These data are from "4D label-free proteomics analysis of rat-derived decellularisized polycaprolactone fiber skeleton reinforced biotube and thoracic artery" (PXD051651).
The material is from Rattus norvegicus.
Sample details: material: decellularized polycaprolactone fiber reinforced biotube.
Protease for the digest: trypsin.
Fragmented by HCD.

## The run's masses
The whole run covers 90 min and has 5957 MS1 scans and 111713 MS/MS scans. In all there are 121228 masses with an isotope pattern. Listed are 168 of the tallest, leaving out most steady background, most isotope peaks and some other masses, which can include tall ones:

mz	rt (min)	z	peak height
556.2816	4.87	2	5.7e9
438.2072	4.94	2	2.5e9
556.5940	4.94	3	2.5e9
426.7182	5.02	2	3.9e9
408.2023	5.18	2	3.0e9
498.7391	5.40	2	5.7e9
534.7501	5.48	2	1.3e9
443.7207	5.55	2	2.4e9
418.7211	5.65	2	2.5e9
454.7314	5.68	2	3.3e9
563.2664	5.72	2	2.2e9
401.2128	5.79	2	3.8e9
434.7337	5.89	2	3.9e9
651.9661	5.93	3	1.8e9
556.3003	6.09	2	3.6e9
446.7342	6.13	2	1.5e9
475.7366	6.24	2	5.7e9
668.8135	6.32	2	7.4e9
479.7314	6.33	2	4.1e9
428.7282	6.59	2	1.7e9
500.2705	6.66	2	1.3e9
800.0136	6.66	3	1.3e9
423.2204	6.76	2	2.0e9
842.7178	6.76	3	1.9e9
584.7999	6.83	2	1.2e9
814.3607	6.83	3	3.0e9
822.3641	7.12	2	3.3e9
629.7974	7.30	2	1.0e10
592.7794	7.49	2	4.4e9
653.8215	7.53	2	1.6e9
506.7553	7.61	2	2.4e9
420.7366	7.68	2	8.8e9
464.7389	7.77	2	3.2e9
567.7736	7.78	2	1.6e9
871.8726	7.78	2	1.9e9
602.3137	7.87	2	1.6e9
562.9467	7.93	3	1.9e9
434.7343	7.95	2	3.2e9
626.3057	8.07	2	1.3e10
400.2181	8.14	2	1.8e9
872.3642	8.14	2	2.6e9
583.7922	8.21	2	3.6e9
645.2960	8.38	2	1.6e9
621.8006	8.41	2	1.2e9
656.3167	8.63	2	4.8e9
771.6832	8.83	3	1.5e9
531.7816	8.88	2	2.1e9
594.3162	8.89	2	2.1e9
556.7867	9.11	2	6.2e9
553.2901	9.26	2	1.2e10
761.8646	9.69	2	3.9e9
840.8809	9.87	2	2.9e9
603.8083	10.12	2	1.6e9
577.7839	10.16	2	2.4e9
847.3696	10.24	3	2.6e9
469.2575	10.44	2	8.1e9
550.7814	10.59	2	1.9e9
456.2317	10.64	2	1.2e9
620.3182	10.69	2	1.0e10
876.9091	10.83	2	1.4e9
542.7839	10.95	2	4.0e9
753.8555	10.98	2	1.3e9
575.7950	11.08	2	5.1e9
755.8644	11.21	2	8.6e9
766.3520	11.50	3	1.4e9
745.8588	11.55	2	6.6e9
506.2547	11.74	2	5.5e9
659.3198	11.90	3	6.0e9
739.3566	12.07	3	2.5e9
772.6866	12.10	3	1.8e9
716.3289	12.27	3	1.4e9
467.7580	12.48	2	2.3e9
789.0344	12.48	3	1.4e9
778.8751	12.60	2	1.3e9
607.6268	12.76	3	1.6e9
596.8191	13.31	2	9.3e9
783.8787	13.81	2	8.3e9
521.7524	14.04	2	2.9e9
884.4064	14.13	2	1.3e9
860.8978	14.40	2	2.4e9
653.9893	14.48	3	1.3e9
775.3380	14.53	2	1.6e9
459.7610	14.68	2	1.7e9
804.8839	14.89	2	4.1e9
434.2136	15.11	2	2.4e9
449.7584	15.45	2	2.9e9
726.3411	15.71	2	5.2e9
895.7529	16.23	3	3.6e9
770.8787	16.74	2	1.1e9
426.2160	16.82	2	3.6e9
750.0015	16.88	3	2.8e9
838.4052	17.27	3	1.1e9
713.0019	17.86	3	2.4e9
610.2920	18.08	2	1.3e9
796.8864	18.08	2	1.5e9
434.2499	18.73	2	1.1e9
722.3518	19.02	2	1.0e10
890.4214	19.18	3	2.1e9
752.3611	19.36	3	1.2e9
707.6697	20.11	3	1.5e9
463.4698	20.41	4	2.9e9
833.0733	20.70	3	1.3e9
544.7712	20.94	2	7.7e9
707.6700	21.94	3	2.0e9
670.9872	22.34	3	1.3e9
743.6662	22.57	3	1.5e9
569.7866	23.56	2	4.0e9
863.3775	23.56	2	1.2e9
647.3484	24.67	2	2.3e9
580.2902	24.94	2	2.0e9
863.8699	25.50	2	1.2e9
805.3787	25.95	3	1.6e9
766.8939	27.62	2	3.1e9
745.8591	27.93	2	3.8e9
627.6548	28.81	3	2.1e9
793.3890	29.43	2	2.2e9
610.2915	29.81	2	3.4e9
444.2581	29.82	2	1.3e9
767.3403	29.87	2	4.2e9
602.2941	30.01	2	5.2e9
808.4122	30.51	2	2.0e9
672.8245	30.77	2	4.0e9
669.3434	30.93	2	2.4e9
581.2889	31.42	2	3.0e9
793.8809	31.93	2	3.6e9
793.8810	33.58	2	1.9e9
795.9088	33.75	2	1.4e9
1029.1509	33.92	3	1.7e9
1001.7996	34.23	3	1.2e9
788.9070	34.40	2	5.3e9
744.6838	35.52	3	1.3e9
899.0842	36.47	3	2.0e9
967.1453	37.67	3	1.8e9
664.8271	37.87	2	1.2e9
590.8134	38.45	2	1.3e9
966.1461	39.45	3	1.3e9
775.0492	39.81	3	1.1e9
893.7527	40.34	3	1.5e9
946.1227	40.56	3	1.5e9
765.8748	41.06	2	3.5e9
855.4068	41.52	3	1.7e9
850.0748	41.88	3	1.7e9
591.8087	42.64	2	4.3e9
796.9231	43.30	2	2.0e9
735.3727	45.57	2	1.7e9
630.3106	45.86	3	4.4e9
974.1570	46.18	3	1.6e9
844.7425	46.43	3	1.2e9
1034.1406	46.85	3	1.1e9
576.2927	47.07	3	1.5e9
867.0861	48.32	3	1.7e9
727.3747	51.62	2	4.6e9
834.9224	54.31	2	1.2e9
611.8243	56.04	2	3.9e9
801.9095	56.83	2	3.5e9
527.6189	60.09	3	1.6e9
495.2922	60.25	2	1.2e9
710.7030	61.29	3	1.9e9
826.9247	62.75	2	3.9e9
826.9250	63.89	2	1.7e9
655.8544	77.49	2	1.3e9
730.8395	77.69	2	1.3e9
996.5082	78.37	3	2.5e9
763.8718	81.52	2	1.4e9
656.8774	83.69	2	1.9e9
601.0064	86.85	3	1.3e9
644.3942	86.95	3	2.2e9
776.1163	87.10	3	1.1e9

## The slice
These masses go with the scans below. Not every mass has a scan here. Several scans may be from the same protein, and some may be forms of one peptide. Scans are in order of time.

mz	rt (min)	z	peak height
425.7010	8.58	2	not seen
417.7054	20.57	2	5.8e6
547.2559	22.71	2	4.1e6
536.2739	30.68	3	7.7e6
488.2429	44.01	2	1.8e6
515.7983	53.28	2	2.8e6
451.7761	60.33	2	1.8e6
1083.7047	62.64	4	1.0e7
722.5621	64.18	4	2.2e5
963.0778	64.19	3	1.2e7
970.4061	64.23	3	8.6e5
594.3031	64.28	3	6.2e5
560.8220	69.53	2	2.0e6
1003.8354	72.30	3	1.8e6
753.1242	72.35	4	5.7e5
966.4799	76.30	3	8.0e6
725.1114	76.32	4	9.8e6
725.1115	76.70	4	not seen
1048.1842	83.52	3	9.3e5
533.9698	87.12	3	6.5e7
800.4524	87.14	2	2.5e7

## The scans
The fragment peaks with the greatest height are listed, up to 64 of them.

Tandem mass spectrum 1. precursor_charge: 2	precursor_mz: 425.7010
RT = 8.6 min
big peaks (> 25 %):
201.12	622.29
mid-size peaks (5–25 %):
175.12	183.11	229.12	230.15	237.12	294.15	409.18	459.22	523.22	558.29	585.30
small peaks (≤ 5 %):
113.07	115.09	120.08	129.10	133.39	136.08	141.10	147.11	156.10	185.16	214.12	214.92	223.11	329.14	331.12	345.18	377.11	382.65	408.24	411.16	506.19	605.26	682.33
Candidate: DLVNDM(ox)K 99%
Protein: Annexin A5 (Anxa5, P14668)
Fragment assignments: y1-H2O (129.10); y1 (147.11); a2 (201.12); internal VN (214.12); b2 (229.12); y2-CH4SO (230.15); y2 (294.15); internal VND (329.14); y3-CH4SO (345.18); y3 (409.18); y4-CH4SO (459.22); y4-NH3 (506.19); y4 (523.22); y5-CH4SO (558.29); y5-NH3 (605.26); y5 (622.29)

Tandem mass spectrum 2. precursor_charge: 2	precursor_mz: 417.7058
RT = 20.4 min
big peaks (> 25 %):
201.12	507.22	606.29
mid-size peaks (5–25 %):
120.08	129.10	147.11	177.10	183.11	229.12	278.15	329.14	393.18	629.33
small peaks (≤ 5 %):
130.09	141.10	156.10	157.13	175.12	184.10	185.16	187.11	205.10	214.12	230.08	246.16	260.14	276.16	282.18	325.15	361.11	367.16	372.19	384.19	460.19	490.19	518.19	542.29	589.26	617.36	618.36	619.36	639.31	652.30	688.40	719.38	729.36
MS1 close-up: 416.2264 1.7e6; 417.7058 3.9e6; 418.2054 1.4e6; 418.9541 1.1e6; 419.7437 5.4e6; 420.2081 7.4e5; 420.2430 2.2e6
Against scan 1, the neutral mass is about 15.99 Da lighter. The peaks in common include that scan's b2 and y1. Shifted by that mass: that scan's y2 to 278.15, y3 to 393.18, y4 to 507.22, y5 to 606.29.
Candidate: DLVNDMK 99%
Protein: Annexin A5 (Anxa5, P14668)
Fragment assignments: y1-H2O (129.10); y1-NH3 (130.09); y1 (147.11); a2 (201.12); internal VN (214.12); b2 (229.12); internal ND (230.08); y2-H2O (260.14); y2 (278.15); internal VND (329.14); internal NDM (361.11); y3 (393.18); internal VNDM (460.19); y4-NH3 (490.19); y4 (507.22); y5-NH3 (589.26); y5 (606.29); y6 (719.38)

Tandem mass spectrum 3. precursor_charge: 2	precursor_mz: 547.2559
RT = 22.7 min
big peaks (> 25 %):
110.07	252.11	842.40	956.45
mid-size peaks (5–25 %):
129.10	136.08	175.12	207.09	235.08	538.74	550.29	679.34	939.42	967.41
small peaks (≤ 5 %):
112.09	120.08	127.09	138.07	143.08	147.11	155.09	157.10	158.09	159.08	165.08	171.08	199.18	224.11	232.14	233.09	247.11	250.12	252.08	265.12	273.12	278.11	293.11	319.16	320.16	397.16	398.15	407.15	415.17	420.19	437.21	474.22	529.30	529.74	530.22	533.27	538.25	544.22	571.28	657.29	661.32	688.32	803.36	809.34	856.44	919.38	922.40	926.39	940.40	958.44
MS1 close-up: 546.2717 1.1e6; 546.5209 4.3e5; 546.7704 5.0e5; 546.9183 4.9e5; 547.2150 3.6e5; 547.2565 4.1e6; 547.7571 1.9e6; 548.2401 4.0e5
Candidate: HNYEIFDR 99%
Protein: Class II MHC RT1.D(U) beta chain (RT1.D(u), Q9TQA5)
Fragment assignments: immonium H (110.07); immonium R-NH3 (112.09); immonium F (120.08); immonium Y (136.08); y1-NH3 (158.09); y1 (175.12); a2 (224.11); b2-NH3 (235.08); internal NY-CO (250.12); b2 (252.11); internal YE-CO (265.12); y2-NH3 (273.12); internal NY (278.11); internal YE (293.11); b3-H2O (397.16); b3-NH3 (398.15); b3 (415.17); y3-NH3 (420.19); y3 (437.21); y4-NH3 (533.27); prec-H2O++ (538.25); prec-NH3++ (538.74); b4 (544.22); y4 (550.29); y5-H2O (661.32); y5 (679.34); y6 (842.40); y7-NH3 (939.42); y7 (956.45)

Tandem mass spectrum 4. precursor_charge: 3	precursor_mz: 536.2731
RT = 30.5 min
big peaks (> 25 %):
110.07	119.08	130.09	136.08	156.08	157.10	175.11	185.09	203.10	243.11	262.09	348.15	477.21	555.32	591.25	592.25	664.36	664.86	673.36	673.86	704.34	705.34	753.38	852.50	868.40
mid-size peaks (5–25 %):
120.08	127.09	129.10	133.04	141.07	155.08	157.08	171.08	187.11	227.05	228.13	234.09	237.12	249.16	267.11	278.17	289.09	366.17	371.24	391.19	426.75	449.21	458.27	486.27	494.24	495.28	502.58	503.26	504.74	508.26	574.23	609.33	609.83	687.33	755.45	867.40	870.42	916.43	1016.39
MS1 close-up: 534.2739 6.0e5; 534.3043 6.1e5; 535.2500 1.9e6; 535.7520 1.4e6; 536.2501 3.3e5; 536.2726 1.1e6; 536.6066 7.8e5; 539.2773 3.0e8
Candidate: TC(cam)QVEHPSLPSPVR 99%
Protein: Class II MHC RT1.D(U) beta chain (RT1.D(u), Q9TQA5)
Fragment assignments: immonium H (110.07); immonium C(cam) (133.04); a2 (234.09); b2 (262.09); y5++ (278.17); y3 (371.24); y8++ (426.75); y4 (458.27); y9-H2O++ (486.27); internal QVEH (494.24); y9++ (495.28); y5 (555.32); y11++ (609.33); y11++ M+1 (609.83); y12-H2O++ (664.36); y12-NH3++ (664.86); y12++ (673.36); y12++ M+1 (673.86); y13++ (753.38); y7 (755.45); y8 (852.50)

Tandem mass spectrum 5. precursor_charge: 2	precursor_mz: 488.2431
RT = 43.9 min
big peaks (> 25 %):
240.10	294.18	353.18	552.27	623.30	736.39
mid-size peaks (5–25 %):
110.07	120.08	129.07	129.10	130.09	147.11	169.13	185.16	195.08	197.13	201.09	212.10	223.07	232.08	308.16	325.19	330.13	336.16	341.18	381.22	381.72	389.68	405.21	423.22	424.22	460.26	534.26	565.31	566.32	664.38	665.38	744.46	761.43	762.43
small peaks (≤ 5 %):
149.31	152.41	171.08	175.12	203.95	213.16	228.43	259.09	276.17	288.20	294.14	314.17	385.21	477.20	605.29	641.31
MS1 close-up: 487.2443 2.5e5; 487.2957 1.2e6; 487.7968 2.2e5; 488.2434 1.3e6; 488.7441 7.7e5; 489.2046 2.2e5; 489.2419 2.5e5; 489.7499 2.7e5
Candidate: (pyro)-QQIAEEFK 99%
Protein: Annexin A5 (Anxa5, P14668)
Fragment assignments: immonium F (120.08); y1-H2O (129.10); y1-NH3 (130.09); y1 (147.11); internal AE (201.09); a2 (212.10); b2-NH3 (223.07); b2 (240.10); internal EE (259.09); y2-H2O (276.17); y2 (294.18); internal IAE (314.17); a3 (325.19); internal AEE (330.13); b3-NH3 (336.16); b3 (353.18); y3-H2O (405.21); y3 (423.22); b4 (424.22); internal AEEF (477.20); y4-H2O (534.26); y4 (552.27); y5-H2O (605.29); y5 (623.30); y6 (736.39)

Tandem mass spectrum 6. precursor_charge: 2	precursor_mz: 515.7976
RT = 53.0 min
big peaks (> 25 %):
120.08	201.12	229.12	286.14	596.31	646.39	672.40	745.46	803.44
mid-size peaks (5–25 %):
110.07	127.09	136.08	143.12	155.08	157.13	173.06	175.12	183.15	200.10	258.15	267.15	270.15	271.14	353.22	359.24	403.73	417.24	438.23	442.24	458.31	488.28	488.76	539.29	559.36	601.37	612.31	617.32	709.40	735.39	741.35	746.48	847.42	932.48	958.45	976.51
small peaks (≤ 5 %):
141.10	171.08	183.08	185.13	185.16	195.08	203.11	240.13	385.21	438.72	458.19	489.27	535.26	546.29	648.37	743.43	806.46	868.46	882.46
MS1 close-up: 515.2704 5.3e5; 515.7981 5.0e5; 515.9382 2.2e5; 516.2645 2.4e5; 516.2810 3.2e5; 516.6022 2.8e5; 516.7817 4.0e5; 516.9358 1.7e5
Candidate: DGLVSTGLIR 99%
Protein: Class II MHC RT1.D(U) beta chain (RT1.D(u), Q9TQA5)
Fragment assignments: b2 (173.06); y1 (175.12); a3 (258.15); b3 (286.14); b4 (385.21); y4 (458.31); y5 (559.36); y6 (646.39); y7 (745.46)

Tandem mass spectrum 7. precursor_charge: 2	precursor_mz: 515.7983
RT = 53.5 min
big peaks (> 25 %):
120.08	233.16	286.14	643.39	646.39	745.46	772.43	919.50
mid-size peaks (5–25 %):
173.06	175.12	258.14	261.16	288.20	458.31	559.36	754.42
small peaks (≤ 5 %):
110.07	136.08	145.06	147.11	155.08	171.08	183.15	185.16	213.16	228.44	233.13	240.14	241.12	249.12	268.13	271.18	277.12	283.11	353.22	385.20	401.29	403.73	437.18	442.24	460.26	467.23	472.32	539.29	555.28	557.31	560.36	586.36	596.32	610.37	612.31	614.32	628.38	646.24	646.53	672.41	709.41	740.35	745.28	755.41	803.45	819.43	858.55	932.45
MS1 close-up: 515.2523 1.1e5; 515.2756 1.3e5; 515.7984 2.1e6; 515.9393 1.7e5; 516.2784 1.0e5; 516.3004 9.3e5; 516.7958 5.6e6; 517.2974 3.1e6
Same precursor as scan 6 and at about the same time. Shared peaks include scan 6's b2, b3, b4, y1, y4, y5, y6 and y7.
Candidate: DGLVSTGLIR 99%
Protein: Class II MHC RT1.D(U) beta chain (RT1.D(u), Q9TQA5)
Fragment assignments: a2 (145.06); b2 (173.06); y1 (175.12); a3 (258.14); b3-H2O (268.13); y2-NH3 (271.18); b3 (286.14); y2 (288.20); b4 (385.20); y3 (401.29); y4 (458.31); b6-H2O (555.28); y5 (559.36); y6-H2O (628.38); y6 (646.39); y7 (745.46); y8 (858.55)

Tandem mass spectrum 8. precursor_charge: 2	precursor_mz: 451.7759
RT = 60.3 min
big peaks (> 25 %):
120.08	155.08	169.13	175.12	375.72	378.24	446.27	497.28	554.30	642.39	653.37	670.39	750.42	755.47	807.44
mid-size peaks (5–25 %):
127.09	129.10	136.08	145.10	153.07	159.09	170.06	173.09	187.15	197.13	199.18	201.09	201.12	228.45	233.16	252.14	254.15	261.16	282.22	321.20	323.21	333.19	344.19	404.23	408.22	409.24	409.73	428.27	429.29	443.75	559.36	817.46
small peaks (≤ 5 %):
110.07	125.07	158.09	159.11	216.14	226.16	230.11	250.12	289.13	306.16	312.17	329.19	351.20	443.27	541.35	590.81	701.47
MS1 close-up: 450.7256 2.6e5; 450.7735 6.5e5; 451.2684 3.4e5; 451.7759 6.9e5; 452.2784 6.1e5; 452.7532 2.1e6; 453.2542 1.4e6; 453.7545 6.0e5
Candidate: FIT(-h2o)ILGTR 90%
Protein: Annexin A5 (Anxa5, P14668)
Fragment assignments: immonium F (120.08); y1-NH3 (158.09); y1 (175.12); a2 (233.16); b2 (261.16); y3 (333.19); b3 (344.19); y7++ (378.24); y4-H2O (428.27); y4 (446.27); y5-H2O (541.35); y6 (642.39); y7 (755.47)

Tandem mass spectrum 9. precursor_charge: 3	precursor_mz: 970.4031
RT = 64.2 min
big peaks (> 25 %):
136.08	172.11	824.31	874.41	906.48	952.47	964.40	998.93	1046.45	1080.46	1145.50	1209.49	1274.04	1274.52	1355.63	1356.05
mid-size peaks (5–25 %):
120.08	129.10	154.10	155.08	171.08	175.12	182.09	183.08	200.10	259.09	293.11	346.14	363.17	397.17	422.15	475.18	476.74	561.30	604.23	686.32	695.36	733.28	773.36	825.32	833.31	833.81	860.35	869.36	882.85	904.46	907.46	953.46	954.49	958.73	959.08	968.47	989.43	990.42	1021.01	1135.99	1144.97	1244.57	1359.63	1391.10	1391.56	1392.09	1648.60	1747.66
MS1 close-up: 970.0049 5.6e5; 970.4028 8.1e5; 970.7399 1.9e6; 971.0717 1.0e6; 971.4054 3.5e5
Candidate: QAYEEEYGSNLEDDVVGDTSGYYQR with a sodium ion in place of a proton (+21.982 Da); the site is not settled 90%
Protein: Annexin A5 (Anxa5, P14668)
Fragment assignments: immonium Y (136.08); a2 (172.11); y1 (175.12); b2-H2O (182.09); b2-NH3 (183.08); b2 (200.10); internal EE (259.09); internal YE (293.11); b3-NH3 (346.14); b3 (363.17); internal YEE (422.15); b4-NH3 (475.18); b5-NH3 (604.23); y5 (686.32); b6-NH3 (733.28); y6 (773.36); y7 (874.41); prec-H2O+++ (964.40); y8 (989.43); y18-NH3++ (990.42); y18++ (998.93); y9 (1046.45); y19++ (1080.46); y20-H2O++ (1135.99); y20++ (1144.97); y10 (1145.50); y21++ (1209.49); y11 (1244.57); y22++ (1274.04); y12 (1359.63); b14-NH3 (1648.60); b15-NH3 (1747.66)

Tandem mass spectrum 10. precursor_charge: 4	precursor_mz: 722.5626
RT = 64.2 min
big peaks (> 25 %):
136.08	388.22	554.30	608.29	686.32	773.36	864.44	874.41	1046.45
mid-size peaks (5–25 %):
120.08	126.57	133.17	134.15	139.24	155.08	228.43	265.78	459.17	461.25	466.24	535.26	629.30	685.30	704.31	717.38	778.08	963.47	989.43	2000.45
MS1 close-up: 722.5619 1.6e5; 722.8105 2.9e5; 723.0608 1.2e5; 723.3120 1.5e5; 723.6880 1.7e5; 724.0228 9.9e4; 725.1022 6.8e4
Against scan 9, this peptide measures about 21.97 Da lighter. Shared peaks include scan 9's y5, y6, y7, y8 and y9.
Candidate: QAYEEEYGSNLEDDVVGDTSGYYQR 90%
Protein: Annexin A5 (Anxa5, P14668)
Fragment assignments: immonium Y (136.08); internal EDDV (459.17); y3 (466.24); y4 (629.30); y5 (686.32); y6 (773.36); y7 (874.41); y8 (989.43); y9 (1046.45)

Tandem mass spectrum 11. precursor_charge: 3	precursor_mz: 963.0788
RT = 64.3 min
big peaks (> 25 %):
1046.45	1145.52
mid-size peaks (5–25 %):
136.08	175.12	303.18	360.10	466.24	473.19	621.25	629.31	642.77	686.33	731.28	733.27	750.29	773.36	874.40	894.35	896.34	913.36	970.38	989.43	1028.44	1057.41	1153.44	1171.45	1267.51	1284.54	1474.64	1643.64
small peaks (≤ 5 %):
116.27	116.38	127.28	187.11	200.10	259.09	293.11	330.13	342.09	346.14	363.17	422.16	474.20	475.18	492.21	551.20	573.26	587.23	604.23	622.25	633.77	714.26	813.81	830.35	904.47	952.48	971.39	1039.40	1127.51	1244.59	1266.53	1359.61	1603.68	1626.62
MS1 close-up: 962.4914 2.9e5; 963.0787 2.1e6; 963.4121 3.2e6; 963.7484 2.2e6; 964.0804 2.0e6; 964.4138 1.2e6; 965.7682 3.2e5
The same neutral mass as scan 10, in a different charge state and at about the same time. Shared peaks include that scan's y3, y4, y5, y6, y7, y8 and y9.
Candidate: QAYEEEYGSNLEDDVVGDTSGYYQR 99%
Protein: Annexin A5 (Anxa5, P14668)
Fragment assignments: immonium Y (136.08); y1 (175.12); b2 (200.10); internal EE (259.09); internal YE (293.11); y2 (303.18); internal DDV (330.13); internal EDD-H2O (342.09); b3-NH3 (346.14); internal EDD (360.10); b3 (363.17); internal YEE (422.16); y3 (466.24); internal LEDD (473.19); b4-H2O (474.20); b4-NH3 (475.18); b4 (492.21); internal YEEE (551.20); y10++ (573.26); b5-NH3 (604.23); b5 (621.25); y4 (629.31); y5 (686.33); b6-NH3 (733.27); b6 (750.29); y6 (773.36); y7 (874.40); b7-NH3 (896.34); b7 (913.36); b8 (970.38); y8 (989.43); y9-H2O (1028.44); b9-H2O (1039.40); y9 (1046.45); b9 (1057.41); y10-H2O (1127.51); y10 (1145.52); b10-H2O (1153.44); b10 (1171.45); y11 (1244.59); b11-H2O (1266.53); b11-NH3 (1267.51); b11 (1284.54); y12 (1359.61); y13 (1474.64); y14 (1603.68); b14 (1643.64)

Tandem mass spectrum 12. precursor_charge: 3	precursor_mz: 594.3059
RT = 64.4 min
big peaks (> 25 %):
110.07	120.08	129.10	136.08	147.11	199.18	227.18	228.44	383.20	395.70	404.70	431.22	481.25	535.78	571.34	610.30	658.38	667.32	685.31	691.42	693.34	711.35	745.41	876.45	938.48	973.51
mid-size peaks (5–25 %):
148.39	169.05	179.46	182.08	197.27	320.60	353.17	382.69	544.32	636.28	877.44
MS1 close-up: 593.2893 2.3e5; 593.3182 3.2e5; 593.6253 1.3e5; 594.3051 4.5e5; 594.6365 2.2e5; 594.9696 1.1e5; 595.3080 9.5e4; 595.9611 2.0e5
Candidate: EMLHVTPPMSSPDVLK 99%
Protein: Sulfide:quinone oxidoreductase, mitochondrial (Sqor, A0A9K3Y7D1)
Fragment assignments: immonium H (110.07); y1-H2O (129.10); y1 (147.11); b7-H2O++ (395.70); b7++ (404.70); y10++ (535.78); y5 (571.34); b5 (610.30); y6 (658.38); b6-H2O (693.34); b6 (711.35); y7 (745.41); y8 (876.45); y9 (973.51)

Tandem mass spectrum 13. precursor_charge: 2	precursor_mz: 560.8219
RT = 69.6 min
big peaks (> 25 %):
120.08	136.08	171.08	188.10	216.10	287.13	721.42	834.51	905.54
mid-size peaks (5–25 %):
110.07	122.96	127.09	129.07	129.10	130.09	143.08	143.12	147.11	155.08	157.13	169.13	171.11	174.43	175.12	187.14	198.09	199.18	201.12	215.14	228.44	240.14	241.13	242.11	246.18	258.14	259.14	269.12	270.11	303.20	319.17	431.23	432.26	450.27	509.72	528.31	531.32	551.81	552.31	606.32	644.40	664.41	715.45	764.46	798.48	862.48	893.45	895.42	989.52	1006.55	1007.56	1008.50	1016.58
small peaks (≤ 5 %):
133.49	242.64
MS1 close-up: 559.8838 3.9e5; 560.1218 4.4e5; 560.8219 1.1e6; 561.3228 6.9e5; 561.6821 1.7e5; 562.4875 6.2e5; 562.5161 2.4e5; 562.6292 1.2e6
Candidate: NTALGTIFGVK 99%
Protein: Sulfide:quinone oxidoreductase, mitochondrial (Sqor, A0A9K3Y7D1)
Fragment assignments: immonium F (120.08); y1-H2O (129.10); y1-NH3 (130.09); internal LG-CO (143.12); y1 (147.11); internal LG (171.11); internal TI-CO (187.14); a2 (188.10); b2-H2O (198.09); internal TI (215.14); b2 (216.10); y2 (246.18); a3 (259.14); b3-H2O (269.12); b3-NH3 (270.11); b3 (287.13); y3 (303.20); y4-H2O (432.26); y4 (450.27); prec-H2O++ (551.81); prec-NH3++ (552.31); y6 (664.41); y7 (721.42); y8 (834.51); y9 (905.54)

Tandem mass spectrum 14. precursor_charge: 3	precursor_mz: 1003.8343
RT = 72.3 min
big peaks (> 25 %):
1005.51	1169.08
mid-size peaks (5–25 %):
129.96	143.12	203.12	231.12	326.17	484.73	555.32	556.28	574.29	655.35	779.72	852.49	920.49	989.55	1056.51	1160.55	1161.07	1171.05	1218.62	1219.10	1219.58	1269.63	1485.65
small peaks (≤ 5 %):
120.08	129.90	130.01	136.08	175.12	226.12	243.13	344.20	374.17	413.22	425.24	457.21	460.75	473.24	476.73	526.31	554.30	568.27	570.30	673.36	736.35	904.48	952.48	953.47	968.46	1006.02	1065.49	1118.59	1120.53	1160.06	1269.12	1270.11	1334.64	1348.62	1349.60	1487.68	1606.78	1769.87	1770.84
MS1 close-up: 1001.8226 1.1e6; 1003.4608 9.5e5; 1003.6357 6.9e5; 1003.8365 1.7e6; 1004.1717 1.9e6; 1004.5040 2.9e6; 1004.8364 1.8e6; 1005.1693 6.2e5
Candidate: VMLETVPQGGEVYTC(cam)QVEHPSLPSPVR 99%
Protein: Class II MHC RT1.D(U) beta chain (RT1.D(u), Q9TQA5)
Fragment assignments: immonium Y (136.08); y1 (175.12); a2 (203.12); internal PQ (226.12); b2 (231.12); internal LE (243.13); b3 (344.20); internal MLE (374.17); b4 (473.24); y5 (555.32); b5-H2O (556.28); internal PQGGEV (568.27); b5 (574.29); b6-H2O (655.35); b6 (673.36); y8 (852.49); y9 (989.55); y19++ (1056.51); y10 (1118.59); y20++ (1120.53); y21-H2O++ (1160.06); y21-NH3++ (1160.55); y21++ (1169.08); y22++ (1218.62); b22-H2O++ (1219.10); b22-NH3++ (1219.58); y23++ (1269.12); y23++ M+1 (1269.63); y14 (1606.78); y15 (1769.87)

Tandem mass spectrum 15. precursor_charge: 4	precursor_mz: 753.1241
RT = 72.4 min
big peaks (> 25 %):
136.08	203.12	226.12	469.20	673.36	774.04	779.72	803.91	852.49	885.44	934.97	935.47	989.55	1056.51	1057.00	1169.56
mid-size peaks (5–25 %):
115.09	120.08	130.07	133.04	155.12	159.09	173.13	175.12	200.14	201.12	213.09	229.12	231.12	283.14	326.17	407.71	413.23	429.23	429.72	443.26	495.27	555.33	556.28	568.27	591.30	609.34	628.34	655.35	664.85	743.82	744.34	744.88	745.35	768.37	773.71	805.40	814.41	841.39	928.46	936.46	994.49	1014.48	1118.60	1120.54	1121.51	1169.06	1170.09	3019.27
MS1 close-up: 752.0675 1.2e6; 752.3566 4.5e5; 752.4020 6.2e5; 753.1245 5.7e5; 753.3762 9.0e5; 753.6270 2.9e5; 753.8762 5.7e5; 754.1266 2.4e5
Same neutral mass as scan 14, in a different charge state and at about the same time. Shared peaks include that scan's y1, y5, y8, y9, y10, y19++, y20++ and y21++.
Candidate: VMLETVPQGGEVYTC(cam)QVEHPSLPSPVR 99%
Protein: Class II MHC RT1.D(U) beta chain (RT1.D(u), Q9TQA5)
Fragment assignments: immonium C(cam) (133.04); immonium Y (136.08); internal TV-CO (173.13); y1 (175.12); internal TV (201.12); a2 (203.12); internal PQ (226.12); internal EV (229.12); b2 (231.12); internal PQG (283.14); internal PQGGE (469.20); y9++ (495.27); y5 (555.33); b5-H2O (556.28); internal PQGGEV (568.27); y11++ (609.34); b6-H2O (655.35); y12-NH3++ (664.85); b6 (673.36); y21+++ (779.72); y14++ (803.91); y8 (852.49); y15++ (885.44); y16++ (934.97); y16++ M+1 (935.47); y9 (989.55); y19++ (1056.51); y10 (1118.60); y20++ (1120.54); y21++ (1169.06); y21++ M+1 (1169.56)

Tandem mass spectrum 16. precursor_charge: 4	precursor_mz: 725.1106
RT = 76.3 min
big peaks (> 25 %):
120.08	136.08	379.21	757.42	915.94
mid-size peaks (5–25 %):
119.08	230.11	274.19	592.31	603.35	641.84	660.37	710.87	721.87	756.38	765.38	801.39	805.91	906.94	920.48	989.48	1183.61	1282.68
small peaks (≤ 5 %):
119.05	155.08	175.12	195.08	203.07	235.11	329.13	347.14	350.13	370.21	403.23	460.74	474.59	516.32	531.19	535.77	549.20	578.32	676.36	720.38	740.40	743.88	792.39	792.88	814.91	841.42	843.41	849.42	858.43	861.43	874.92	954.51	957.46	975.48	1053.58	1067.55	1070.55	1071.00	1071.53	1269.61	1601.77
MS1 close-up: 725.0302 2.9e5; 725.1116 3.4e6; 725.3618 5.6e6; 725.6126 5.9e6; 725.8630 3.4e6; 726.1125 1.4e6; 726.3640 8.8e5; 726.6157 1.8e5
Candidate: TQPLEHHNLLVC(cam)SVSDFYPGSIEVR 99%
Protein: Class II MHC RT1.D(U) beta chain (RT1.D(u), Q9TQA5)
Fragment assignments: immonium F (120.08); immonium Y (136.08); internal PG (155.08); y1 (175.12); internal SD (203.07); b2 (230.11); y2 (274.19); internal VC(cam)S-H2O (329.13); internal VC(cam)S (347.14); internal SDF (350.13); y7-H2O++ (370.21); y7++ (379.21); y3 (403.23); y8++ (460.74); y4 (516.32); b9++ (535.77); b10++ (592.31); y5 (603.35); b11++ (641.84); y6 (660.37); b12++ (721.87); y7-NH3 (740.40); b13-H2O++ (756.38); y7 (757.42); b13++ (765.38); b14-H2O++ (805.91); b14++ (814.91); b7 (843.41); b15-H2O++ (849.42); b15++ (858.43); b16-H2O++ (906.94); b16++ (915.94); y8 (920.48); b8 (957.46); b17++ (989.48); y9 (1067.55); b9 (1070.55); b18++ (1071.00); b10 (1183.61); y11 (1269.61); b11 (1282.68)

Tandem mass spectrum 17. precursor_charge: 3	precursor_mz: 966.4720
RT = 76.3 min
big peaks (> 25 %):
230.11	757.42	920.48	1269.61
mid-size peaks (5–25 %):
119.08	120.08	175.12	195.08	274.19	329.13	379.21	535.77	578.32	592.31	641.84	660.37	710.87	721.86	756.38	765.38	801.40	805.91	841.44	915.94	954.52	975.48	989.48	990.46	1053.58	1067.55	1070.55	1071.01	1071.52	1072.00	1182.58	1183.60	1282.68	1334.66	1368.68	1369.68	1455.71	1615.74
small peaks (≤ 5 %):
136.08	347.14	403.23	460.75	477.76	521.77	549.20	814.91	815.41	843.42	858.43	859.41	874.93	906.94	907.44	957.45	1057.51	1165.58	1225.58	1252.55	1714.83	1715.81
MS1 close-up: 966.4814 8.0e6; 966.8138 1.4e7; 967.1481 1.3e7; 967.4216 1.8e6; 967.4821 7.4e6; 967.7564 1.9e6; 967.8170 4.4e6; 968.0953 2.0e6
The same neutral mass as scan 16, at another charge and at about the same time. Shared peaks include scan 16's y3, y6, y7, y7++, y8, y8++, y9 and y11.
Candidate: TQPLEHHNLLVC(cam)SVSDFYPGSIEVR 90%
Protein: Class II MHC RT1.D(U) beta chain (RT1.D(u), Q9TQA5)
Fragment assignments: immonium F (120.08); immonium Y (136.08); y1 (175.12); b2 (230.11); y2 (274.19); internal VC(cam)S-H2O (329.13); internal VC(cam)S (347.14); y7++ (379.21); y3 (403.23); y8++ (460.75); b9++ (535.77); b10++ (592.31); b11++ (641.84); y6 (660.37); b12++ (721.86); b13-H2O++ (756.38); y7 (757.42); b13++ (765.38); b14-H2O++ (805.91); b14++ (814.91); b14++ M+1 (815.41); b15++ (858.43); b16-H2O++ (906.94); b16-NH3++ (907.44); b16++ (915.94); y8 (920.48); b8 (957.45); b17++ (989.48); y9 (1067.55); b9 (1070.55); b18++ (1071.01); b18++ M+1 (1071.52); y10 (1182.58); y11 (1269.61); b11 (1282.68); y23++ (1334.66); y12 (1368.68); y12 M+1 (1369.68); y13 (1455.71); y14 (1615.74)

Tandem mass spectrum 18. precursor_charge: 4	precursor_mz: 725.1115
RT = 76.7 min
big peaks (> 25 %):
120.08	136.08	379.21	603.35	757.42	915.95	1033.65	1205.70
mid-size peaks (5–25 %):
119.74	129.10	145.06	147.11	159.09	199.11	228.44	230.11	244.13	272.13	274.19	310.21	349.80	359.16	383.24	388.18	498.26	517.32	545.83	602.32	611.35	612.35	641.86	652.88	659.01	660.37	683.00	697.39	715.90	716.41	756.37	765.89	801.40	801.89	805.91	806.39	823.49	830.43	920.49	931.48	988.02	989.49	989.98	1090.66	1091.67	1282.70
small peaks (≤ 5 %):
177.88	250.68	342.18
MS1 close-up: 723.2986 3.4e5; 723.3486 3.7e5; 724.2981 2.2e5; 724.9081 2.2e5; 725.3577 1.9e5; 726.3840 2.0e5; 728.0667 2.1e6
Same precursor as scan 16 and at about the same time. Shared peaks include that scan's b16++, b17++, y2, y5, y6, y7, y7++ and y8.
Candidate: TQPLEHHNLLVC(cam)SVSDFYPGSIEVR 90%
Protein: Class II MHC RT1.D(U) beta chain (RT1.D(u), Q9TQA5)
Fragment assignments: immonium F (120.08); immonium Y (136.08); internal GS (145.06); b2 (230.11); y2 (274.19); y7++ (379.21); y5 (603.35); b11++ (641.86); y6 (660.37); b13-H2O++ (756.37); y7 (757.42); b14-H2O++ (805.91); b14-NH3++ (806.39); b16++ (915.95); y8 (920.49); b17++ (989.49); b11 (1282.70)

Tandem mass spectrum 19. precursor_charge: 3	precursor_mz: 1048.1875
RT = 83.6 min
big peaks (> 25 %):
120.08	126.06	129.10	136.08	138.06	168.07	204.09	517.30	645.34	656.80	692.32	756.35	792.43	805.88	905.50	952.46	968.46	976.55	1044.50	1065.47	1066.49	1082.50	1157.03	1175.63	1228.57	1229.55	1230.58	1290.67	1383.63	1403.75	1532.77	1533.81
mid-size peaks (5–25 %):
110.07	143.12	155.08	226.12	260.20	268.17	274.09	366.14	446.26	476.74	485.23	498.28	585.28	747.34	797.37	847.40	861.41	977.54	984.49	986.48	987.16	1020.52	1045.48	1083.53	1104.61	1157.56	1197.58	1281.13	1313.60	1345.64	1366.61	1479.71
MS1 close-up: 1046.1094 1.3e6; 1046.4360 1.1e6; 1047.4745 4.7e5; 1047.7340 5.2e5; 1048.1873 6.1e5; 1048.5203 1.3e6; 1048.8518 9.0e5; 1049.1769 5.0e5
Candidate: QANRDPDTAIDDAQVELDAQALFQAGELK 90%
Protein: Annexin A5 (Anxa5, P14668)
Fragment assignments: immonium F (120.08); y1-H2O (129.10); y2 (260.20); y4 (446.26); y5 (517.30); b5 (585.28); b12++ (656.80); b13++ (692.32); b14-H2O++ (747.34); b14++ (756.35); y7 (792.43); b7 (797.37); b15++ (805.88); b16-H2O++ (861.41); y8 (905.50); y9 (976.55); b10 (1082.50); y10 (1104.61); y11 (1175.63); y12 (1290.67); b13-NH3 (1366.61); b13 (1383.63); y13 (1403.75); y14 (1532.77)

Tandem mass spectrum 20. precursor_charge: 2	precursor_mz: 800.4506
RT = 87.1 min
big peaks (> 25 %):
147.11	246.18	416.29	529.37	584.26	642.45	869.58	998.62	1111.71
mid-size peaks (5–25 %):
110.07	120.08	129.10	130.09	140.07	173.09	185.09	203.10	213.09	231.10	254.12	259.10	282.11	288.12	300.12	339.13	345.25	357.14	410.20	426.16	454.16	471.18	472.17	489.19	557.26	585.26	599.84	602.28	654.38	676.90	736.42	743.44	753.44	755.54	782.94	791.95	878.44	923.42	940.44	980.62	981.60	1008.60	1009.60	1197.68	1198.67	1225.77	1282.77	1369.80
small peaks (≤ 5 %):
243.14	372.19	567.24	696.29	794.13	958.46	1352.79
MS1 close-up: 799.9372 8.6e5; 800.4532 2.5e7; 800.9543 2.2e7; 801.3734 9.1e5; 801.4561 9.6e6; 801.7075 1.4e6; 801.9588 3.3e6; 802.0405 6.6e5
Candidate: ETSGNLENLLLAVVK 99%
Protein: Annexin A5 (Anxa5, P14668)
Fragment assignments: y1-H2O (129.10); y1-NH3 (130.09); y1 (147.11); a2 (203.10); b2-H2O (213.09); b2 (231.10); internal LE (243.14); y2 (246.18); internal SGN (259.10); b3-H2O (300.12); y3 (345.25); b4-H2O (357.14); internal SGNL (372.19); y4 (416.29); b5-H2O (471.18); b5-NH3 (472.17); b5 (489.19); y5 (529.37); b6-H2O (584.26); b6-NH3 (585.26); b6 (602.28); y6 (642.45); y13-NH3++ (676.90); y7 (755.54); y8 (869.58); b9-H2O (940.44); y9-H2O (980.62); y9-NH3 (981.60); y9 (998.62); y10 (1111.71); y12 (1282.77); y13-NH3 (1352.79); y13 (1369.80)

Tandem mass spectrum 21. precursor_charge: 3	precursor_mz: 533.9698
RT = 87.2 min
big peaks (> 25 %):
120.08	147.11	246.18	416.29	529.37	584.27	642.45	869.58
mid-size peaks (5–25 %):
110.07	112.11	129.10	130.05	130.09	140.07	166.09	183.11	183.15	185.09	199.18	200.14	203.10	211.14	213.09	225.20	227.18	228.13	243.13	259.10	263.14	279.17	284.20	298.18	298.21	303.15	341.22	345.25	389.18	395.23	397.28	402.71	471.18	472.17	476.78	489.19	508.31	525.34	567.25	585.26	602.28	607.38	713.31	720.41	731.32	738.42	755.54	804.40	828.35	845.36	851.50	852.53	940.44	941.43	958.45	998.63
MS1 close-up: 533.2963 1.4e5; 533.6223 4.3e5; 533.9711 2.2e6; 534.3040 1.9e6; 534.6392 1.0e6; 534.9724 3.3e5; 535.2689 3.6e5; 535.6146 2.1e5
The same neutral mass as scan 20, at another charge and at about the same time. The peaks in common include that scan's y2, y3, y4, y5, y6, y7, y8 and y9.
Candidate: ETSGNLENLLLAVVK 99%
Protein: Annexin A5 (Anxa5, P14668)
Fragment assignments: y1-H2O (129.10); y1-NH3 (130.09); y1 (147.11); internal LL-CO (199.18); internal NL-CO (200.14); a2 (203.10); b2-H2O (213.09); internal LL (227.18); internal NL (228.13); internal LE (243.13); y2 (246.18); internal SGN (259.10); internal LAV (284.20); internal LLA (298.21); internal NLL (341.22); y3 (345.25); internal LLAV (397.28); y4 (416.29); b5-H2O (471.18); b5 (489.19); y5 (529.37); b6-H2O (584.27); b6 (602.28); y6 (642.45); b7-H2O (713.31); b7 (731.32); y7 (755.54); b8 (845.36); y8 (869.58); b9-H2O (940.44); b9 (958.45); y9 (998.63)

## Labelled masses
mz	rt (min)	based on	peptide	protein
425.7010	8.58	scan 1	DLVNDM(ox)K	Anxa5
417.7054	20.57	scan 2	DLVNDMK	Anxa5
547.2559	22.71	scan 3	HNYEIFDR	RT1.D(u)
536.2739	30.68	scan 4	TC(cam)QVEHPSLPSPVR	RT1.D(u)
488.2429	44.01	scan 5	(pyro)-QQIAEEFK	Anxa5
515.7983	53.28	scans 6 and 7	DGLVSTGLIR	RT1.D(u)
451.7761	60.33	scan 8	FIT(-h2o)ILGTR	Anxa5
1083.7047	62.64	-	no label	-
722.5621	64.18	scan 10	QAYEEEYGSNLEDDVVGDTSGYYQR	Anxa5
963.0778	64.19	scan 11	QAYEEEYGSNLEDDVVGDTSGYYQR	Anxa5
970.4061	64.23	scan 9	QAYEEEYGSNLEDDVVGDTSGYYQR, carrying a sodium ion in place of a proton (+21.982 Da) at an undetermined site	Anxa5
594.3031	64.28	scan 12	EMLHVTPPMSSPDVLK	Sqor
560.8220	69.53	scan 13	NTALGTIFGVK	Sqor
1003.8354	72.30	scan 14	VMLETVPQGGEVYTC(cam)QVEHPSLPSPVR	RT1.D(u)
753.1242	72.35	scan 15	VMLETVPQGGEVYTC(cam)QVEHPSLPSPVR	RT1.D(u)
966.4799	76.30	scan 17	TQPLEHHNLLVC(cam)SVSDFYPGSIEVR	RT1.D(u)
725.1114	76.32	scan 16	TQPLEHHNLLVC(cam)SVSDFYPGSIEVR	RT1.D(u)
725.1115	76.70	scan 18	TQPLEHHNLLVC(cam)SVSDFYPGSIEVR	RT1.D(u)
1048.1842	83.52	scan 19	QANRDPDTAIDDAQVELDAQALFQAGELK	Anxa5
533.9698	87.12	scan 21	ETSGNLENLLLAVVK	Anxa5
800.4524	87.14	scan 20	ETSGNLENLLLAVVK	Anxa5

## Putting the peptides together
- Scans 1, 2, 5, 8, 9, 10, 11, 19, 20 and 21: 6 peptides of Annexin A5 (Anxa5, P14668). These scans cover residues 49-56, 62-68, 125-149, 156-184, 192-199 and 226-240 of its 319 residues.
- Scans 3, 4, 6, 7, 14, 15, 16, 17 and 18: 5 peptides of Class II MHC RT1.D(U) beta chain (RT1.D(u), Q9TQA5). These scans cover residues 108-115, 133-157, 167-176 and 186-212 of its 264 residues.
- Scans 12 and 13: 2 peptides of Sulfide:quinone oxidoreductase, mitochondrial (Sqor, A0A9K3Y7D1). These scans cover residues 230-240 and 290-305 of its 450 residues.